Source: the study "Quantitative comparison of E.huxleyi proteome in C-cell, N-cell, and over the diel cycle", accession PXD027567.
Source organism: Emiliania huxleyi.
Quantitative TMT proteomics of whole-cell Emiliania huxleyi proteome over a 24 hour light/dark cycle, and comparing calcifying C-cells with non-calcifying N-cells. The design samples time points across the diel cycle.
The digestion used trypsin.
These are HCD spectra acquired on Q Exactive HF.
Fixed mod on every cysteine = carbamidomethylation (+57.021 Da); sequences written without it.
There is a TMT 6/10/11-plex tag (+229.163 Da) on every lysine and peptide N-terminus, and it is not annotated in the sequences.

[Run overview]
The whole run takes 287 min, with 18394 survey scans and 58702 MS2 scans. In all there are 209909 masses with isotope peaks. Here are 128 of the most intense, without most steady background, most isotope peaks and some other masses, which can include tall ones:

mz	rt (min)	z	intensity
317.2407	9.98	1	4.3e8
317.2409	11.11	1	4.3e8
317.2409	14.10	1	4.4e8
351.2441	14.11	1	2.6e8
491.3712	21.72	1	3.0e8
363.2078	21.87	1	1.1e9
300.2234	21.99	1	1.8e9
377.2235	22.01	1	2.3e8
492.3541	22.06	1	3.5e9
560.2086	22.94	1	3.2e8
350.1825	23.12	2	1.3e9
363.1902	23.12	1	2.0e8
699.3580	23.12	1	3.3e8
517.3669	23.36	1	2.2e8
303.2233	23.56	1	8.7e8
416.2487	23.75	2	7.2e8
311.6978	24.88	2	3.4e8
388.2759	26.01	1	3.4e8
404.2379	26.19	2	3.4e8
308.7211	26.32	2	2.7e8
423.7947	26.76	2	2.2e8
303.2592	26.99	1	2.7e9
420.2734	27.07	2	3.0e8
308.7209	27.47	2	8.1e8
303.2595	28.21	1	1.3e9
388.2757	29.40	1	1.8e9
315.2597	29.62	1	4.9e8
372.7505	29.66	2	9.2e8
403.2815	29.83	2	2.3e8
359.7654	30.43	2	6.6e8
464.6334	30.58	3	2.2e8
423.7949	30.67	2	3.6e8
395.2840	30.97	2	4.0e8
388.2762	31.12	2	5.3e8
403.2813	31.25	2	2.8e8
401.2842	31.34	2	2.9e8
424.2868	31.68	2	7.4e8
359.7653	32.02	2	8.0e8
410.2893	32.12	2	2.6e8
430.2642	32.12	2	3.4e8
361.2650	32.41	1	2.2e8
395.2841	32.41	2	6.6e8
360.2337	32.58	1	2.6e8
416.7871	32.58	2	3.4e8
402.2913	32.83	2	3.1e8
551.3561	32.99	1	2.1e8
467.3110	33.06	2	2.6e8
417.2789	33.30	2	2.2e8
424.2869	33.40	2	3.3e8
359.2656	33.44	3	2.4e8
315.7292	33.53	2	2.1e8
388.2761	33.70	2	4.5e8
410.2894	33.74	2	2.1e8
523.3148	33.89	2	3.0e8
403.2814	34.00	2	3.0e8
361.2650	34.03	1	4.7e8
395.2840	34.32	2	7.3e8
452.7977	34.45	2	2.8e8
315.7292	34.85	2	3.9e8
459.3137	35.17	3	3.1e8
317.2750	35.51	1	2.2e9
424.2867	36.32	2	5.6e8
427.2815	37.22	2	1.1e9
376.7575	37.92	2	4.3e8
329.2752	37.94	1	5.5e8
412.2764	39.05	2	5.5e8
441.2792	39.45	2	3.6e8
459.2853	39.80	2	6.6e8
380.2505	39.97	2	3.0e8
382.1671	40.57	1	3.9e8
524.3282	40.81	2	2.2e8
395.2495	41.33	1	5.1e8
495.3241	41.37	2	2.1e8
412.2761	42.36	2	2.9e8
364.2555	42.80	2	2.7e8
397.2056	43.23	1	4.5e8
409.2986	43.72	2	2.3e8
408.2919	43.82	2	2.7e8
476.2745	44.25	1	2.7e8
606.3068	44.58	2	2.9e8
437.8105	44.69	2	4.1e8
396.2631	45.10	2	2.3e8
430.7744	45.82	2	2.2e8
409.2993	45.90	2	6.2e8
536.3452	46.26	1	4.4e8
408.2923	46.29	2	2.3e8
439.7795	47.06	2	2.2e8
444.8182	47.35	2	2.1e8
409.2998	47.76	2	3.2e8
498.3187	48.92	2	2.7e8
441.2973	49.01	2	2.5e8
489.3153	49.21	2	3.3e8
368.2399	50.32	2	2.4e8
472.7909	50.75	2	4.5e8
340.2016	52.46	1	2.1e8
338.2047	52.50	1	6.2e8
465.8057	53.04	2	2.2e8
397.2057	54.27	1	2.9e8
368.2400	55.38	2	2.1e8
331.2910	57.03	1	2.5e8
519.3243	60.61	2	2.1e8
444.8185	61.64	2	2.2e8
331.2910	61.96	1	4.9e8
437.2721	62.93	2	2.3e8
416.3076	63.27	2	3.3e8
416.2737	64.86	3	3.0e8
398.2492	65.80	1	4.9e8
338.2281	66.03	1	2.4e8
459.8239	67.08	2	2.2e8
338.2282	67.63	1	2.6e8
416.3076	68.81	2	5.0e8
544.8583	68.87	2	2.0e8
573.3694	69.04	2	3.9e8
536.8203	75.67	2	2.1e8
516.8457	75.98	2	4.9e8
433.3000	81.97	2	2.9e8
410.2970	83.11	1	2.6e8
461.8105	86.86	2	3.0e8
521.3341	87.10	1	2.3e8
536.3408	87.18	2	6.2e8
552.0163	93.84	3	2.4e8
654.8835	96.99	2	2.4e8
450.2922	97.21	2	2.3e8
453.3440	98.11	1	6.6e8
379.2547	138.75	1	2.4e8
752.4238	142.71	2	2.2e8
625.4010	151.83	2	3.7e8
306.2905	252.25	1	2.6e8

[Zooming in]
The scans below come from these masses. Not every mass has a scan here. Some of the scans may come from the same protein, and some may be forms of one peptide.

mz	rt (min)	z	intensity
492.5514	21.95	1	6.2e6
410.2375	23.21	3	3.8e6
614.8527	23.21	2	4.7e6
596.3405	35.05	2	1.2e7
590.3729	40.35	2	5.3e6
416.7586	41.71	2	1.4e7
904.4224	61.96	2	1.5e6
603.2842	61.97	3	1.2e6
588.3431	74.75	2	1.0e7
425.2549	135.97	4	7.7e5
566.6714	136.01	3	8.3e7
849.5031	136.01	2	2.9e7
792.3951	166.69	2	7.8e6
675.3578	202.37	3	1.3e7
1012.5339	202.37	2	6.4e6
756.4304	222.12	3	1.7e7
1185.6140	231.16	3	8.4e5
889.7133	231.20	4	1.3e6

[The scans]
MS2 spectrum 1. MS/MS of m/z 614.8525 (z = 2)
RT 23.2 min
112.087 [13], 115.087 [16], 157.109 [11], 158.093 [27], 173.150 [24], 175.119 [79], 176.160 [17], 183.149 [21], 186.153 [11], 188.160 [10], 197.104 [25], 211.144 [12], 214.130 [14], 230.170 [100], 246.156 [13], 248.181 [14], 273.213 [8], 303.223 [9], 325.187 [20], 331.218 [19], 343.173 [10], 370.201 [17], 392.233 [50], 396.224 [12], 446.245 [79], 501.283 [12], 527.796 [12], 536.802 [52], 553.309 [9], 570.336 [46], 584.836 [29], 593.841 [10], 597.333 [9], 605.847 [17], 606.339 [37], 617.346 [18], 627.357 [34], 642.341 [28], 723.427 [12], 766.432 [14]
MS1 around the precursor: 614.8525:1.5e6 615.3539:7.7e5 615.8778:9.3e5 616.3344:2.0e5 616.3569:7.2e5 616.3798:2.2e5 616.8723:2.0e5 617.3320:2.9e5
Suggested sequence: TDGRPLNAR
Confidence: almost certain
Ions assigned: 112.087 [immonium R-NH3], 157.109 [y1-H2O], 158.093 [y1-NH3], 175.119 [y1], 183.149 [internal PL-CO], 211.144 [internal PL], 214.130 [internal GR], 230.170 [cleaved tag], 246.156 [y2], 303.223 [a1], 325.187 [internal PLN], 331.218 [b1], 343.173 [y3-NH3], 370.201 [b5-NH3++], 392.233 [y7++], 396.224 [internal PLNA], 446.245 [b2], 527.796 [b8++], 553.309 [y5-NH3], 570.336 [y5], 605.847 [precursor-H2O++], 606.339 [precursor-NH3++], 642.341 [b4-NH3], 766.432 [y7-NH3]

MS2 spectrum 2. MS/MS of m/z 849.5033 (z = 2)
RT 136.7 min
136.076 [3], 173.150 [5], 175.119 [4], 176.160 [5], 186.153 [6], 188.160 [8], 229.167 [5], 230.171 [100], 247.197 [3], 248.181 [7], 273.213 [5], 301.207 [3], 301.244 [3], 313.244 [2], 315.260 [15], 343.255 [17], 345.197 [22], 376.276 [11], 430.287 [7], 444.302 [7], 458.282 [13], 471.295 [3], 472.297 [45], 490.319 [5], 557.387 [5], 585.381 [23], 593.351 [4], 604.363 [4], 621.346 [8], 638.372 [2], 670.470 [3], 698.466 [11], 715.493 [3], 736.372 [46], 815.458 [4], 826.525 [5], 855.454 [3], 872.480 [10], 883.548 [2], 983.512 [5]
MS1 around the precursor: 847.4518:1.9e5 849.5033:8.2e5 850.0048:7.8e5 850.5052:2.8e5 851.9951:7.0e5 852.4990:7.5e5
Suggested sequence: IELLQGPNNNK
Confidence: almost certain
Ions assigned: 230.171 [cleaved tag], 315.260 [a1], 343.255 [b1], 376.276 [y1], 444.302 [a2], 472.297 [b2], 490.319 [y2], 557.387 [a3], 585.381 [b3], 604.363 [y3], 670.470 [a4], 698.466 [b4], 815.458 [y5], 826.525 [b5], 855.454 [y6-NH3], 872.480 [y6], 883.548 [b6], 983.512 [y7-NH3]

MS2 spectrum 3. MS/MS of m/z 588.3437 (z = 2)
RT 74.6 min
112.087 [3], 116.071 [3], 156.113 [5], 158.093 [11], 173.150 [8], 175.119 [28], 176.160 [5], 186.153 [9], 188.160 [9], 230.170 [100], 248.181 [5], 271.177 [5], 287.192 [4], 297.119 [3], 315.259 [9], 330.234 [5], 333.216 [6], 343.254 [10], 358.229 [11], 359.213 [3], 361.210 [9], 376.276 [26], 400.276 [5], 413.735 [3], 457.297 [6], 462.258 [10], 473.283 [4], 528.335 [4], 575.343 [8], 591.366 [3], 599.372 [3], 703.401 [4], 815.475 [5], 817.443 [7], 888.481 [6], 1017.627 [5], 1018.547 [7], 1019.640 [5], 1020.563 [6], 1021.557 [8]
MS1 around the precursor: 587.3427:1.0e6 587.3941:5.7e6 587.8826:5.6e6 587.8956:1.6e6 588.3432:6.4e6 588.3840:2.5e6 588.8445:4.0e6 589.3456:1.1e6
Suggested sequence: MTIQGGALR
Confidence: almost certain
Ions assigned: 112.087 [immonium R-NH3], 158.093 [y1-NH3], 175.119 [y1], 230.170 [cleaved tag], 271.177 [y2-NH3], 333.216 [a1], 361.210 [b1], 462.258 [b2], 473.283 [y5], 575.343 [b3], 703.401 [b4], 815.475 [y8], 817.443 [b6], 888.481 [b7]

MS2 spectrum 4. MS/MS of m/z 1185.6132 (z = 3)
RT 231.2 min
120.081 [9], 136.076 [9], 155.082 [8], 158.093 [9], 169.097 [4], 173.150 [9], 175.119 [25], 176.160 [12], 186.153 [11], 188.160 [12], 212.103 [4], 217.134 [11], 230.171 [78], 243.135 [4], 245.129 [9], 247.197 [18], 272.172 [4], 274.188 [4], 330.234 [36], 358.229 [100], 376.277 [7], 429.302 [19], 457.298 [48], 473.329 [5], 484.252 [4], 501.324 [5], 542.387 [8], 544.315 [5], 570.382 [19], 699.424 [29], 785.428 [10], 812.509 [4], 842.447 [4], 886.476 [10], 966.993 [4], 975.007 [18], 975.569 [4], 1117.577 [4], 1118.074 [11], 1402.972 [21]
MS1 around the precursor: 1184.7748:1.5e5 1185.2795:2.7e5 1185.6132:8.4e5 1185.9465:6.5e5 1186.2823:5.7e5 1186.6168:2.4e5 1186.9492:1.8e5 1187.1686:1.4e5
Suggested sequence: QVIELYTEDGLDRPFFCILETPGSGNVVR with an M+1 precursor
Confidence: highly likely
Ions assigned: 120.081 [immonium F], 136.076 [immonium Y], 155.082 [internal PG], 158.093 [y1-NH3], 175.119 [y1], 217.134 [internal PF-CO], 230.171 [cleaved tag], 243.135 [internal IE], 245.129 [internal PF], 274.188 [y2], 330.234 [a1], 358.229 [b1], 429.302 [a2], 457.298 [b2], 542.387 [a3], 544.315 [y5], 570.382 [b3], 699.424 [b4], 785.428 [y8], 812.509 [b5], 886.476 [y9], 975.007 [y17++], 975.569 [b6], 1117.577 [y20++], 1118.074 [y20++ isotope]

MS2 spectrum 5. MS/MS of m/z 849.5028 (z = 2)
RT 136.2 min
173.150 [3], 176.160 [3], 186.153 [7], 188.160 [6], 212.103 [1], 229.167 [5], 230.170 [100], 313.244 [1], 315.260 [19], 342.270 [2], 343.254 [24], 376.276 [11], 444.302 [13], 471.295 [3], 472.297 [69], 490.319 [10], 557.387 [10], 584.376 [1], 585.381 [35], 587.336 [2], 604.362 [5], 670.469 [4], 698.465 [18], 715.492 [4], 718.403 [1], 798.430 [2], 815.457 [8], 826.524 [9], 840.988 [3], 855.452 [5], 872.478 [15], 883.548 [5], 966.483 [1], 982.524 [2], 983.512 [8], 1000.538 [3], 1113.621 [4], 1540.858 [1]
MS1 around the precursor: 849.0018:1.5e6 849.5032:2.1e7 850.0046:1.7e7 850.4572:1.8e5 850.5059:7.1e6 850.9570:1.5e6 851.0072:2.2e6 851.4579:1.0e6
Same precursor as scan 2. Shared peaks include that scan's b4, b5, b6, y1, y2, y3, y5 and y6.
Suggested sequence: IELLQGPNNNK
Confidence: almost certain
Ions assigned: 212.103 [internal PN], 230.170 [cleaved tag], 315.260 [a1], 343.254 [b1], 376.276 [y1], 444.302 [a2], 472.297 [b2], 490.319 [y2], 557.387 [a3], 585.381 [b3], 587.336 [y3-NH3], 604.362 [y3], 670.469 [a4], 698.465 [b4], 718.403 [y4], 798.430 [y5-NH3], 815.457 [y5], 826.524 [b5], 840.988 [precursor-NH3++], 855.452 [y6-NH3], 872.478 [y6], 883.548 [b6], 983.512 [y7-NH3], 1000.538 [y7], 1113.621 [y8]

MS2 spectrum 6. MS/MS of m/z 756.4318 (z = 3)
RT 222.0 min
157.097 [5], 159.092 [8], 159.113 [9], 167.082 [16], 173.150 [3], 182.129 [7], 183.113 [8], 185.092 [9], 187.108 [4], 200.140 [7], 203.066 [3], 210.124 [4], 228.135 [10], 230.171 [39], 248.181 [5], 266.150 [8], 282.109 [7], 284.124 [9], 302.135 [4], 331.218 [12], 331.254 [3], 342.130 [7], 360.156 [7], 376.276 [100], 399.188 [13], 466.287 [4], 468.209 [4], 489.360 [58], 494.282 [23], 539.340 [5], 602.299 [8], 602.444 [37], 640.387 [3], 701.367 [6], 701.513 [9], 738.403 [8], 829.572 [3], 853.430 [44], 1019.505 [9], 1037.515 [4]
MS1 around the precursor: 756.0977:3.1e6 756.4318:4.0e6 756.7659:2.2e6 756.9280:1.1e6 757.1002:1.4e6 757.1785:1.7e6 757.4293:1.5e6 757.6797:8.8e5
Suggested sequence: TYPFDPSVDSVQVLLK with an M+1 precursor
Confidence: almost certain
Ions assigned: 157.097 [internal PS-CO], 159.113 [internal SV-CO], 167.082 [internal PS-H2O], 185.092 [internal PS], 187.108 [internal SV], 200.140 [internal VQ-CO], 203.066 [internal DS], 228.135 [internal VQ], 230.171 [cleaved tag], 284.124 [internal SVD-H2O], 302.135 [internal SVD], 331.218 [b1], 360.156 [internal PFD], 376.276 [y1], 399.188 [internal DPSV], 466.287 [a2], 489.360 [y2], 494.282 [b2], 602.444 [y3], 701.513 [y4], 738.403 [b4], 829.572 [y5], 853.430 [b5], 1019.505 [b7-H2O], 1037.515 [b7]

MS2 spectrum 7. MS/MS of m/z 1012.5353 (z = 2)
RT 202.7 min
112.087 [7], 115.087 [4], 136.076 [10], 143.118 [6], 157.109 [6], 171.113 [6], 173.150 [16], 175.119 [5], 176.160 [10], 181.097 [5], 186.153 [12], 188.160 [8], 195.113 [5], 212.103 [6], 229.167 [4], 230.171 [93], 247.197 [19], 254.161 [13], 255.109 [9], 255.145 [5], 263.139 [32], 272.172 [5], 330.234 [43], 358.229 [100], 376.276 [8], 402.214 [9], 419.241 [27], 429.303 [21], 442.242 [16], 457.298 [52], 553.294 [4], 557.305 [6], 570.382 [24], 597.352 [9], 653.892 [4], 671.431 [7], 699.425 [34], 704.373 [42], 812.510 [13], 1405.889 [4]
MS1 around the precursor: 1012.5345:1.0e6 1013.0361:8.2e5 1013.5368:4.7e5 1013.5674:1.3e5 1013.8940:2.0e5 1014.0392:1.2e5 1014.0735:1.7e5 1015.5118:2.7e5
Suggested sequence: QVIELYTEDGLDRPF
Confidence: almost certain
Ions assigned: 112.087 [immonium R-NH3], 136.076 [immonium Y], 143.118 [internal GL-CO], 171.113 [internal GL], 230.171 [cleaved tag], 254.161 [internal RP], 263.139 [y2], 330.234 [a1], 358.229 [b1], 402.214 [y3-NH3], 419.241 [y3], 429.303 [a2], 442.242 [internal GLDR], 457.298 [b2], 570.382 [b3], 671.431 [a4], 699.425 [b4], 704.373 [y6], 812.510 [b5]

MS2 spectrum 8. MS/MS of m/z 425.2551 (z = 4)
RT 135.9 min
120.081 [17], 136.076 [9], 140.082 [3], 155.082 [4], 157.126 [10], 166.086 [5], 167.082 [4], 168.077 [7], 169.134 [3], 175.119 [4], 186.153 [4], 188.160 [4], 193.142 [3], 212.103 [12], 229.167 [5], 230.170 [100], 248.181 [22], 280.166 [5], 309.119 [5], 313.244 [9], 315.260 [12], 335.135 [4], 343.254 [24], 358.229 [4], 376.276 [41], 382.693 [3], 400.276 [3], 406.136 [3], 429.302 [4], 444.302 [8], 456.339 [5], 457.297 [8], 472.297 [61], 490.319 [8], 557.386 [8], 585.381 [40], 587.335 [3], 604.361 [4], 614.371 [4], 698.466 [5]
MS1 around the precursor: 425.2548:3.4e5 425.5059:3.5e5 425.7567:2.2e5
Same neutral mass as scan 5, in a different charge state and at about the same time. Recurring here: scan 5's b1, b2, b3, b4, y1, y2 and y3.
Suggested sequence: IELLQGPNNNK
Confidence: almost certain
Ions assigned: 155.082 [internal GP], 212.103 [internal PN], 230.170 [cleaved tag], 315.260 [a1], 343.254 [b1], 376.276 [y1], 444.302 [a2], 472.297 [b2], 490.319 [y2], 557.386 [a3], 585.381 [b3], 587.335 [y3-NH3], 604.361 [y3], 698.466 [b4]

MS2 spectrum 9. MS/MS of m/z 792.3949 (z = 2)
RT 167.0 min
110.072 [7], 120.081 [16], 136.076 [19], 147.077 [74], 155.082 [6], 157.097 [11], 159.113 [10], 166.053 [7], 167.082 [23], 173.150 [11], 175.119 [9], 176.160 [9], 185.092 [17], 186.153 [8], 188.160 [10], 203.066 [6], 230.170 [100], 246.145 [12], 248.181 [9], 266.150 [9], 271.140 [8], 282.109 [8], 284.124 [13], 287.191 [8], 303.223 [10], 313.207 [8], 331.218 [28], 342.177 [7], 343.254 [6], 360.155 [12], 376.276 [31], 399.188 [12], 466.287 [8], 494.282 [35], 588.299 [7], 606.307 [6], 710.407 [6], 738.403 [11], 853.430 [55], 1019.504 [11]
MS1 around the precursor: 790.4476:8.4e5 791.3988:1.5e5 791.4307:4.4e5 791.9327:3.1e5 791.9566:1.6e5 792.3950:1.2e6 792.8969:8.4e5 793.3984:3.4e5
Suggested sequence: TYPFDPSVDSVQ
Confidence: highly likely
Ions assigned: 120.081 [immonium F], 136.076 [immonium Y], 147.077 [y1], 157.097 [internal PS-CO], 167.082 [internal PS-H2O], 185.092 [internal PS], 203.066 [internal DS], 230.170 [cleaved tag], 246.145 [y2], 303.223 [a1], 331.218 [b1], 360.155 [internal PFD], 399.188 [internal DPSV], 466.287 [a2], 494.282 [b2], 710.407 [a4], 738.403 [b4], 853.430 [b5], 1019.504 [b7-H2O]

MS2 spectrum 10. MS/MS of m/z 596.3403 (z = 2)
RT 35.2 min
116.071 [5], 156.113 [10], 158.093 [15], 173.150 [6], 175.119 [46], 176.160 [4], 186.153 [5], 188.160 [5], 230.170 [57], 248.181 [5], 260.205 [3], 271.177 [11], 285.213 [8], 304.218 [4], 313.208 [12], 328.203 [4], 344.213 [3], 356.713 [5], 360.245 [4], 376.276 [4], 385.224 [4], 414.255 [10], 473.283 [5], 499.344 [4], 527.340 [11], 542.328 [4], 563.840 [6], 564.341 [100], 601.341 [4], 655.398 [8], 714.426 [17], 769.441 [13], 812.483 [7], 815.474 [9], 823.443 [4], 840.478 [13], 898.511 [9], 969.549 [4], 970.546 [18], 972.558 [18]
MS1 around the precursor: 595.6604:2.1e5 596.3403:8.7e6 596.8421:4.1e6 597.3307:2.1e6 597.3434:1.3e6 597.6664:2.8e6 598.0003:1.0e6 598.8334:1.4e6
Compared with scan 3, the neutral mass is about 15.99 Da heavier. The peaks in common include scan 3's y1, y5 and y8.
Suggested sequence: M[Oxidation]TIQGGALR
Confidence: almost certain
Ions assigned: 158.093 [y1-NH3], 175.119 [y1], 230.170 [cleaved tag], 271.177 [y2-NH3], 414.255 [b2-CH4SO], 473.283 [y5], 527.340 [b3-CH4SO], 564.341 [precursor-CH4SO++], 601.341 [y6], 655.398 [b4-CH4SO], 714.426 [y7], 769.441 [b6-CH4SO], 815.474 [y8], 840.478 [b7-CH4SO]

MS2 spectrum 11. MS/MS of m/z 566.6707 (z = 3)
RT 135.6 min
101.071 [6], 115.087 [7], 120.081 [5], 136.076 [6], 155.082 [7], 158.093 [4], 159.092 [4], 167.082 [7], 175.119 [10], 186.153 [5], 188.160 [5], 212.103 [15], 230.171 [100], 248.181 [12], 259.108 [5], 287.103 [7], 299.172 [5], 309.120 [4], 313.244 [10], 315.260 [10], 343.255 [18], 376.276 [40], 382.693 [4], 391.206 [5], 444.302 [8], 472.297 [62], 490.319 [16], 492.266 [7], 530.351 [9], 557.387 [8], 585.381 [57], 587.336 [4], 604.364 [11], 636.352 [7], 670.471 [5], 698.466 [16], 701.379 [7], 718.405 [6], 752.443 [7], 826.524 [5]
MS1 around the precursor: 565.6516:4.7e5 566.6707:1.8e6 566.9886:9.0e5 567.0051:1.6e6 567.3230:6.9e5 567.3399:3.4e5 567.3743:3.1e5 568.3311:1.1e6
The same neutral mass as scan 5, in a different charge state. Shared peaks include that scan's b2, b3, b4, b5, y1, y2, y3 and y4.
Suggested sequence: IELLQGPNNNK
Confidence: almost certain
Ions assigned: 101.071 [immonium Q], 155.082 [internal GP], 212.103 [internal PN], 230.171 [cleaved tag], 299.172 [internal LQG], 315.260 [a1], 343.255 [b1], 376.276 [y1], 444.302 [a2], 472.297 [b2], 490.319 [y2], 557.387 [a3], 585.381 [b3], 587.336 [y3-NH3], 604.364 [y3], 670.471 [a4], 698.466 [b4], 701.379 [y4-NH3], 718.405 [y4], 826.524 [b5]

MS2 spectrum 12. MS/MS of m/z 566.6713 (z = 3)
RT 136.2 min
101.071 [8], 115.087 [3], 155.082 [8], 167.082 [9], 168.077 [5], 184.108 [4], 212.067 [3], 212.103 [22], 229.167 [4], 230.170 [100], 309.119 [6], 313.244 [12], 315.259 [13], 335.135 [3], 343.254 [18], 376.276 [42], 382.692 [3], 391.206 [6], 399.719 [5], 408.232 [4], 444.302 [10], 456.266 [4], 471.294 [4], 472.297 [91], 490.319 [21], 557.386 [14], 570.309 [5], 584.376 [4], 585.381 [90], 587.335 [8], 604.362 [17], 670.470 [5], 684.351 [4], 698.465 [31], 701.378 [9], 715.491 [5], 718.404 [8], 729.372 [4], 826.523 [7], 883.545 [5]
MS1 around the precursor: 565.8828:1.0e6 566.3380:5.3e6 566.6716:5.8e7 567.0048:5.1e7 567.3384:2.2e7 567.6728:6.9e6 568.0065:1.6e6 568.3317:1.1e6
Same neutral mass as scan 2, in a different charge state. The peaks in common include scan 2's b2, b3, b4, b5, b6, y1, y2 and y3.
Suggested sequence: IELLQGPNNNK
Confidence: almost certain
Ions assigned: 101.071 [immonium Q], 155.082 [internal GP], 184.108 [internal PN-CO], 212.103 [internal PN], 230.170 [cleaved tag], 315.259 [a1], 343.254 [b1], 376.276 [y1], 399.719 [y5-NH3++], 408.232 [y5++], 444.302 [a2], 472.297 [b2], 490.319 [y2], 557.386 [a3], 585.381 [b3], 587.335 [y3-NH3], 604.362 [y3], 670.470 [a4], 698.465 [b4], 701.378 [y4-NH3], 718.404 [y4], 826.523 [b5], 883.545 [b6]

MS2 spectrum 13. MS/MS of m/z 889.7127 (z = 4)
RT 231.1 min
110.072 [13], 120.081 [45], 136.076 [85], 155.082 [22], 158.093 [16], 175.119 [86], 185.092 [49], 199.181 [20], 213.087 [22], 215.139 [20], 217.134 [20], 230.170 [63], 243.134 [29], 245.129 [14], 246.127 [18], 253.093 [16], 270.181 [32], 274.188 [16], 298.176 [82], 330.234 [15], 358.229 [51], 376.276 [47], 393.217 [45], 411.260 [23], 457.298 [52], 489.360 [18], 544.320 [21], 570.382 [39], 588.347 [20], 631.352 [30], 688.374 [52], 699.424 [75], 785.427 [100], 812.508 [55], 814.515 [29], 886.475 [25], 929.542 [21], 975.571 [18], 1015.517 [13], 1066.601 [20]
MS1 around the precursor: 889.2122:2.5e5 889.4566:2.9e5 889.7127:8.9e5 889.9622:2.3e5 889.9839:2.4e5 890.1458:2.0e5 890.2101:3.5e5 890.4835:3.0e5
Suggested sequence: QVIELYTEDGLDRPFFCILETPGSGNVVR with an M+2 precursor
Confidence: almost certain
Ions assigned: 120.081 [immonium F], 136.076 [immonium Y], 155.082 [internal PG], 158.093 [y1-NH3], 175.119 [y1], 215.139 [internal IE-CO], 217.134 [internal PF-CO], 230.170 [cleaved tag], 243.134 [internal IE], 245.129 [internal PF], 274.188 [y2], 330.234 [a1], 358.229 [b1], 393.217 [y8++], 457.298 [b2], 544.320 [y5], 570.382 [b3], 631.352 [y6], 688.374 [y7], 699.424 [b4], 785.427 [y8], 812.508 [b5], 886.475 [y9], 975.571 [b6], 1015.517 [y10]

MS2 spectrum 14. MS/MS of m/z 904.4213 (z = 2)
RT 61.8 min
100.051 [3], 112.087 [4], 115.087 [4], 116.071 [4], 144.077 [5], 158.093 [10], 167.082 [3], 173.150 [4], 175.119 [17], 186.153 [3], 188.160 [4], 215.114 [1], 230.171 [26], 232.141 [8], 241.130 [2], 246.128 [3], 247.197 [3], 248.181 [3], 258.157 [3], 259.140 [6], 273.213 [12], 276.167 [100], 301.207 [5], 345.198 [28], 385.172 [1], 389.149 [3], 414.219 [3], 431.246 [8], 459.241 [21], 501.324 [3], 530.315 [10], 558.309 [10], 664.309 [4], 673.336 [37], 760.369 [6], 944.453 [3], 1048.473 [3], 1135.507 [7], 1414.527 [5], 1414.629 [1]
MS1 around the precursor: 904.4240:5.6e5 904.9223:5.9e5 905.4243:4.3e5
Suggested sequence: DNVDSPSAECLDTR
Confidence: almost certain
Ions assigned: 112.087 [immonium R-NH3], 158.093 [y1-NH3], 175.119 [y1], 230.171 [cleaved tag], 258.157 [y2-H2O], 259.140 [y2-NH3], 276.167 [y2], 345.198 [b1], 385.172 [internal PSAE], 389.149 [internal CLD], 431.246 [a2], 459.241 [b2], 530.315 [a3], 558.309 [b3], 664.309 [y5], 673.336 [b4], 760.369 [b5], 944.453 [b7], 1048.473 [y9], 1135.507 [y10]

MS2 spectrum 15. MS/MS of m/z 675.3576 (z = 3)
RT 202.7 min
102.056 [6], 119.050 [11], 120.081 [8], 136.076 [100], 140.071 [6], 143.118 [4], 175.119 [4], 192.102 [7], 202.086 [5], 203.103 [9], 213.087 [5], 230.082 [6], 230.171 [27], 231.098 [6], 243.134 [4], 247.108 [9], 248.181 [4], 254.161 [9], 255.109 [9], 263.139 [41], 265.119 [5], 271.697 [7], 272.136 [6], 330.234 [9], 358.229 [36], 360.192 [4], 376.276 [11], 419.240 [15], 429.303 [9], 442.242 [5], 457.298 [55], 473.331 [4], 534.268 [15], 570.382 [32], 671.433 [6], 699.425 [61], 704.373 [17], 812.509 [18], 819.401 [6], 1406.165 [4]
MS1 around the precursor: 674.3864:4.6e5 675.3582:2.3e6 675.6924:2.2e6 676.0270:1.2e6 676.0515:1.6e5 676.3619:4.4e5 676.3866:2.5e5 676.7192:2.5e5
Same neutral mass as scan 7, at another charge and at about the same time. Shared peaks include that scan's b1, b2, b3, b4, b5, y2, y3 and y6.
Suggested sequence: QVIELYTEDGLDRPF
Confidence: almost certain
Ions assigned: 102.056 [immonium E], 120.081 [immonium F], 136.076 [immonium Y], 203.103 [internal TE-CO], 213.087 [internal TE-H2O], 230.171 [cleaved tag], 231.098 [internal TE], 243.134 [internal IE], 247.108 [internal YT-H2O], 254.161 [internal RP], 263.139 [y2], 265.119 [internal YT], 272.136 [internal DR], 330.234 [a1], 358.229 [b1], 419.240 [y3], 429.303 [a2], 442.242 [internal GLDR], 457.298 [b2], 534.268 [y4], 570.382 [b3], 671.433 [a4], 699.425 [b4], 704.373 [y6], 812.509 [b5], 819.401 [y7]

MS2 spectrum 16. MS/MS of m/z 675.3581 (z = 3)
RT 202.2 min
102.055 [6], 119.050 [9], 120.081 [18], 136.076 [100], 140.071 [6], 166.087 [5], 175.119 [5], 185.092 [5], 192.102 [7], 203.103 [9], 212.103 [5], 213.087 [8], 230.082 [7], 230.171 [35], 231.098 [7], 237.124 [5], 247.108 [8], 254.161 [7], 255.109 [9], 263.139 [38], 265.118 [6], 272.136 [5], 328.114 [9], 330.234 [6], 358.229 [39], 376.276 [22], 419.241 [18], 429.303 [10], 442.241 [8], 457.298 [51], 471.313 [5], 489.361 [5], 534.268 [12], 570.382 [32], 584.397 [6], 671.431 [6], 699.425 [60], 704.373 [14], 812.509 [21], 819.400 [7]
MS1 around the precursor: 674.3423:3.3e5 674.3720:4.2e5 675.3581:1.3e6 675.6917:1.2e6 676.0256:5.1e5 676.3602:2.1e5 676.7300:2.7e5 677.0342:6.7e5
Same precursor as scan 15. Shared peaks include that scan's b3, b4, b5, y2, y3, y4, y6 and y7.
Suggested sequence: QVIELYTEDGLDRPF
Confidence: almost certain
Ions assigned: 102.055 [immonium E], 120.081 [immonium F], 136.076 [immonium Y], 166.087 [y1], 203.103 [internal TE-CO], 213.087 [internal TE-H2O], 230.171 [cleaved tag], 231.098 [internal TE], 237.124 [internal YT-CO], 247.108 [internal YT-H2O], 254.161 [internal RP], 263.139 [y2], 265.118 [internal YT], 272.136 [internal DR], 330.234 [a1], 358.229 [b1], 419.241 [y3], 429.303 [a2], 442.241 [internal GLDR], 457.298 [b2], 534.268 [y4], 570.382 [b3], 671.431 [a4], 699.425 [b4], 704.373 [y6], 812.509 [b5], 819.400 [y7]

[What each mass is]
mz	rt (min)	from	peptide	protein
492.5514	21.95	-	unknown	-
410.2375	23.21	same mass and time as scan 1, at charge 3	TDGRPLNAR	Uncharacterized protein (R1F9Q5)
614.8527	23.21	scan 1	TDGRPLNAR	Uncharacterized protein (R1F9Q5)
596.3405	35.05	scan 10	M[Oxidation]TIQGGALR	Uncharacterized protein (R1F9Q5)
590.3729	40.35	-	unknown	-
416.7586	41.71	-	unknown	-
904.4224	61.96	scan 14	DNVDSPSAECLDTR	Uncharacterized protein (R1F9Q5)
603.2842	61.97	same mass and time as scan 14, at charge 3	DNVDSPSAECLDTR	Uncharacterized protein (R1F9Q5)
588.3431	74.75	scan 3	MTIQGGALR	Uncharacterized protein (R1F9Q5)
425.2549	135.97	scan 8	IELLQGPNNNK	Uncharacterized protein (R1F9Q5)
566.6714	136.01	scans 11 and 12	IELLQGPNNNK	Uncharacterized protein (R1F9Q5)
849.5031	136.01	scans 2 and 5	IELLQGPNNNK	Uncharacterized protein (R1F9Q5)
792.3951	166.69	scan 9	TYPFDPSVDSVQ	Uncharacterized protein (R1F9Q5)
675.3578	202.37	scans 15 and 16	QVIELYTEDGLDRPF	Uncharacterized protein (R1F9Q5)
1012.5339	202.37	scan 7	QVIELYTEDGLDRPF	Uncharacterized protein (R1F9Q5)
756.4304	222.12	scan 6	TYPFDPSVDSVQVLLK with an M+1 precursor	Uncharacterized protein (R1F9Q5)
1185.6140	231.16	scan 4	QVIELYTEDGLDRPFFCILETPGSGNVVR with an M+1 precursor	Uncharacterized protein (R1F9Q5)
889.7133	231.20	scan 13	QVIELYTEDGLDRPFFCILETPGSGNVVR with an M+2 precursor	Uncharacterized protein (R1F9Q5)

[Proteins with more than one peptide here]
- Scans 1, 2, 3, 4, 5, 6, 7, 8, 9, 10, 11, 12, 13, 14, 15 and 16: 8 peptides of Uncharacterized protein (EMIHUDRAFT_99428, R1F9Q5). These scans cover residues 150-237 of its 289 residues.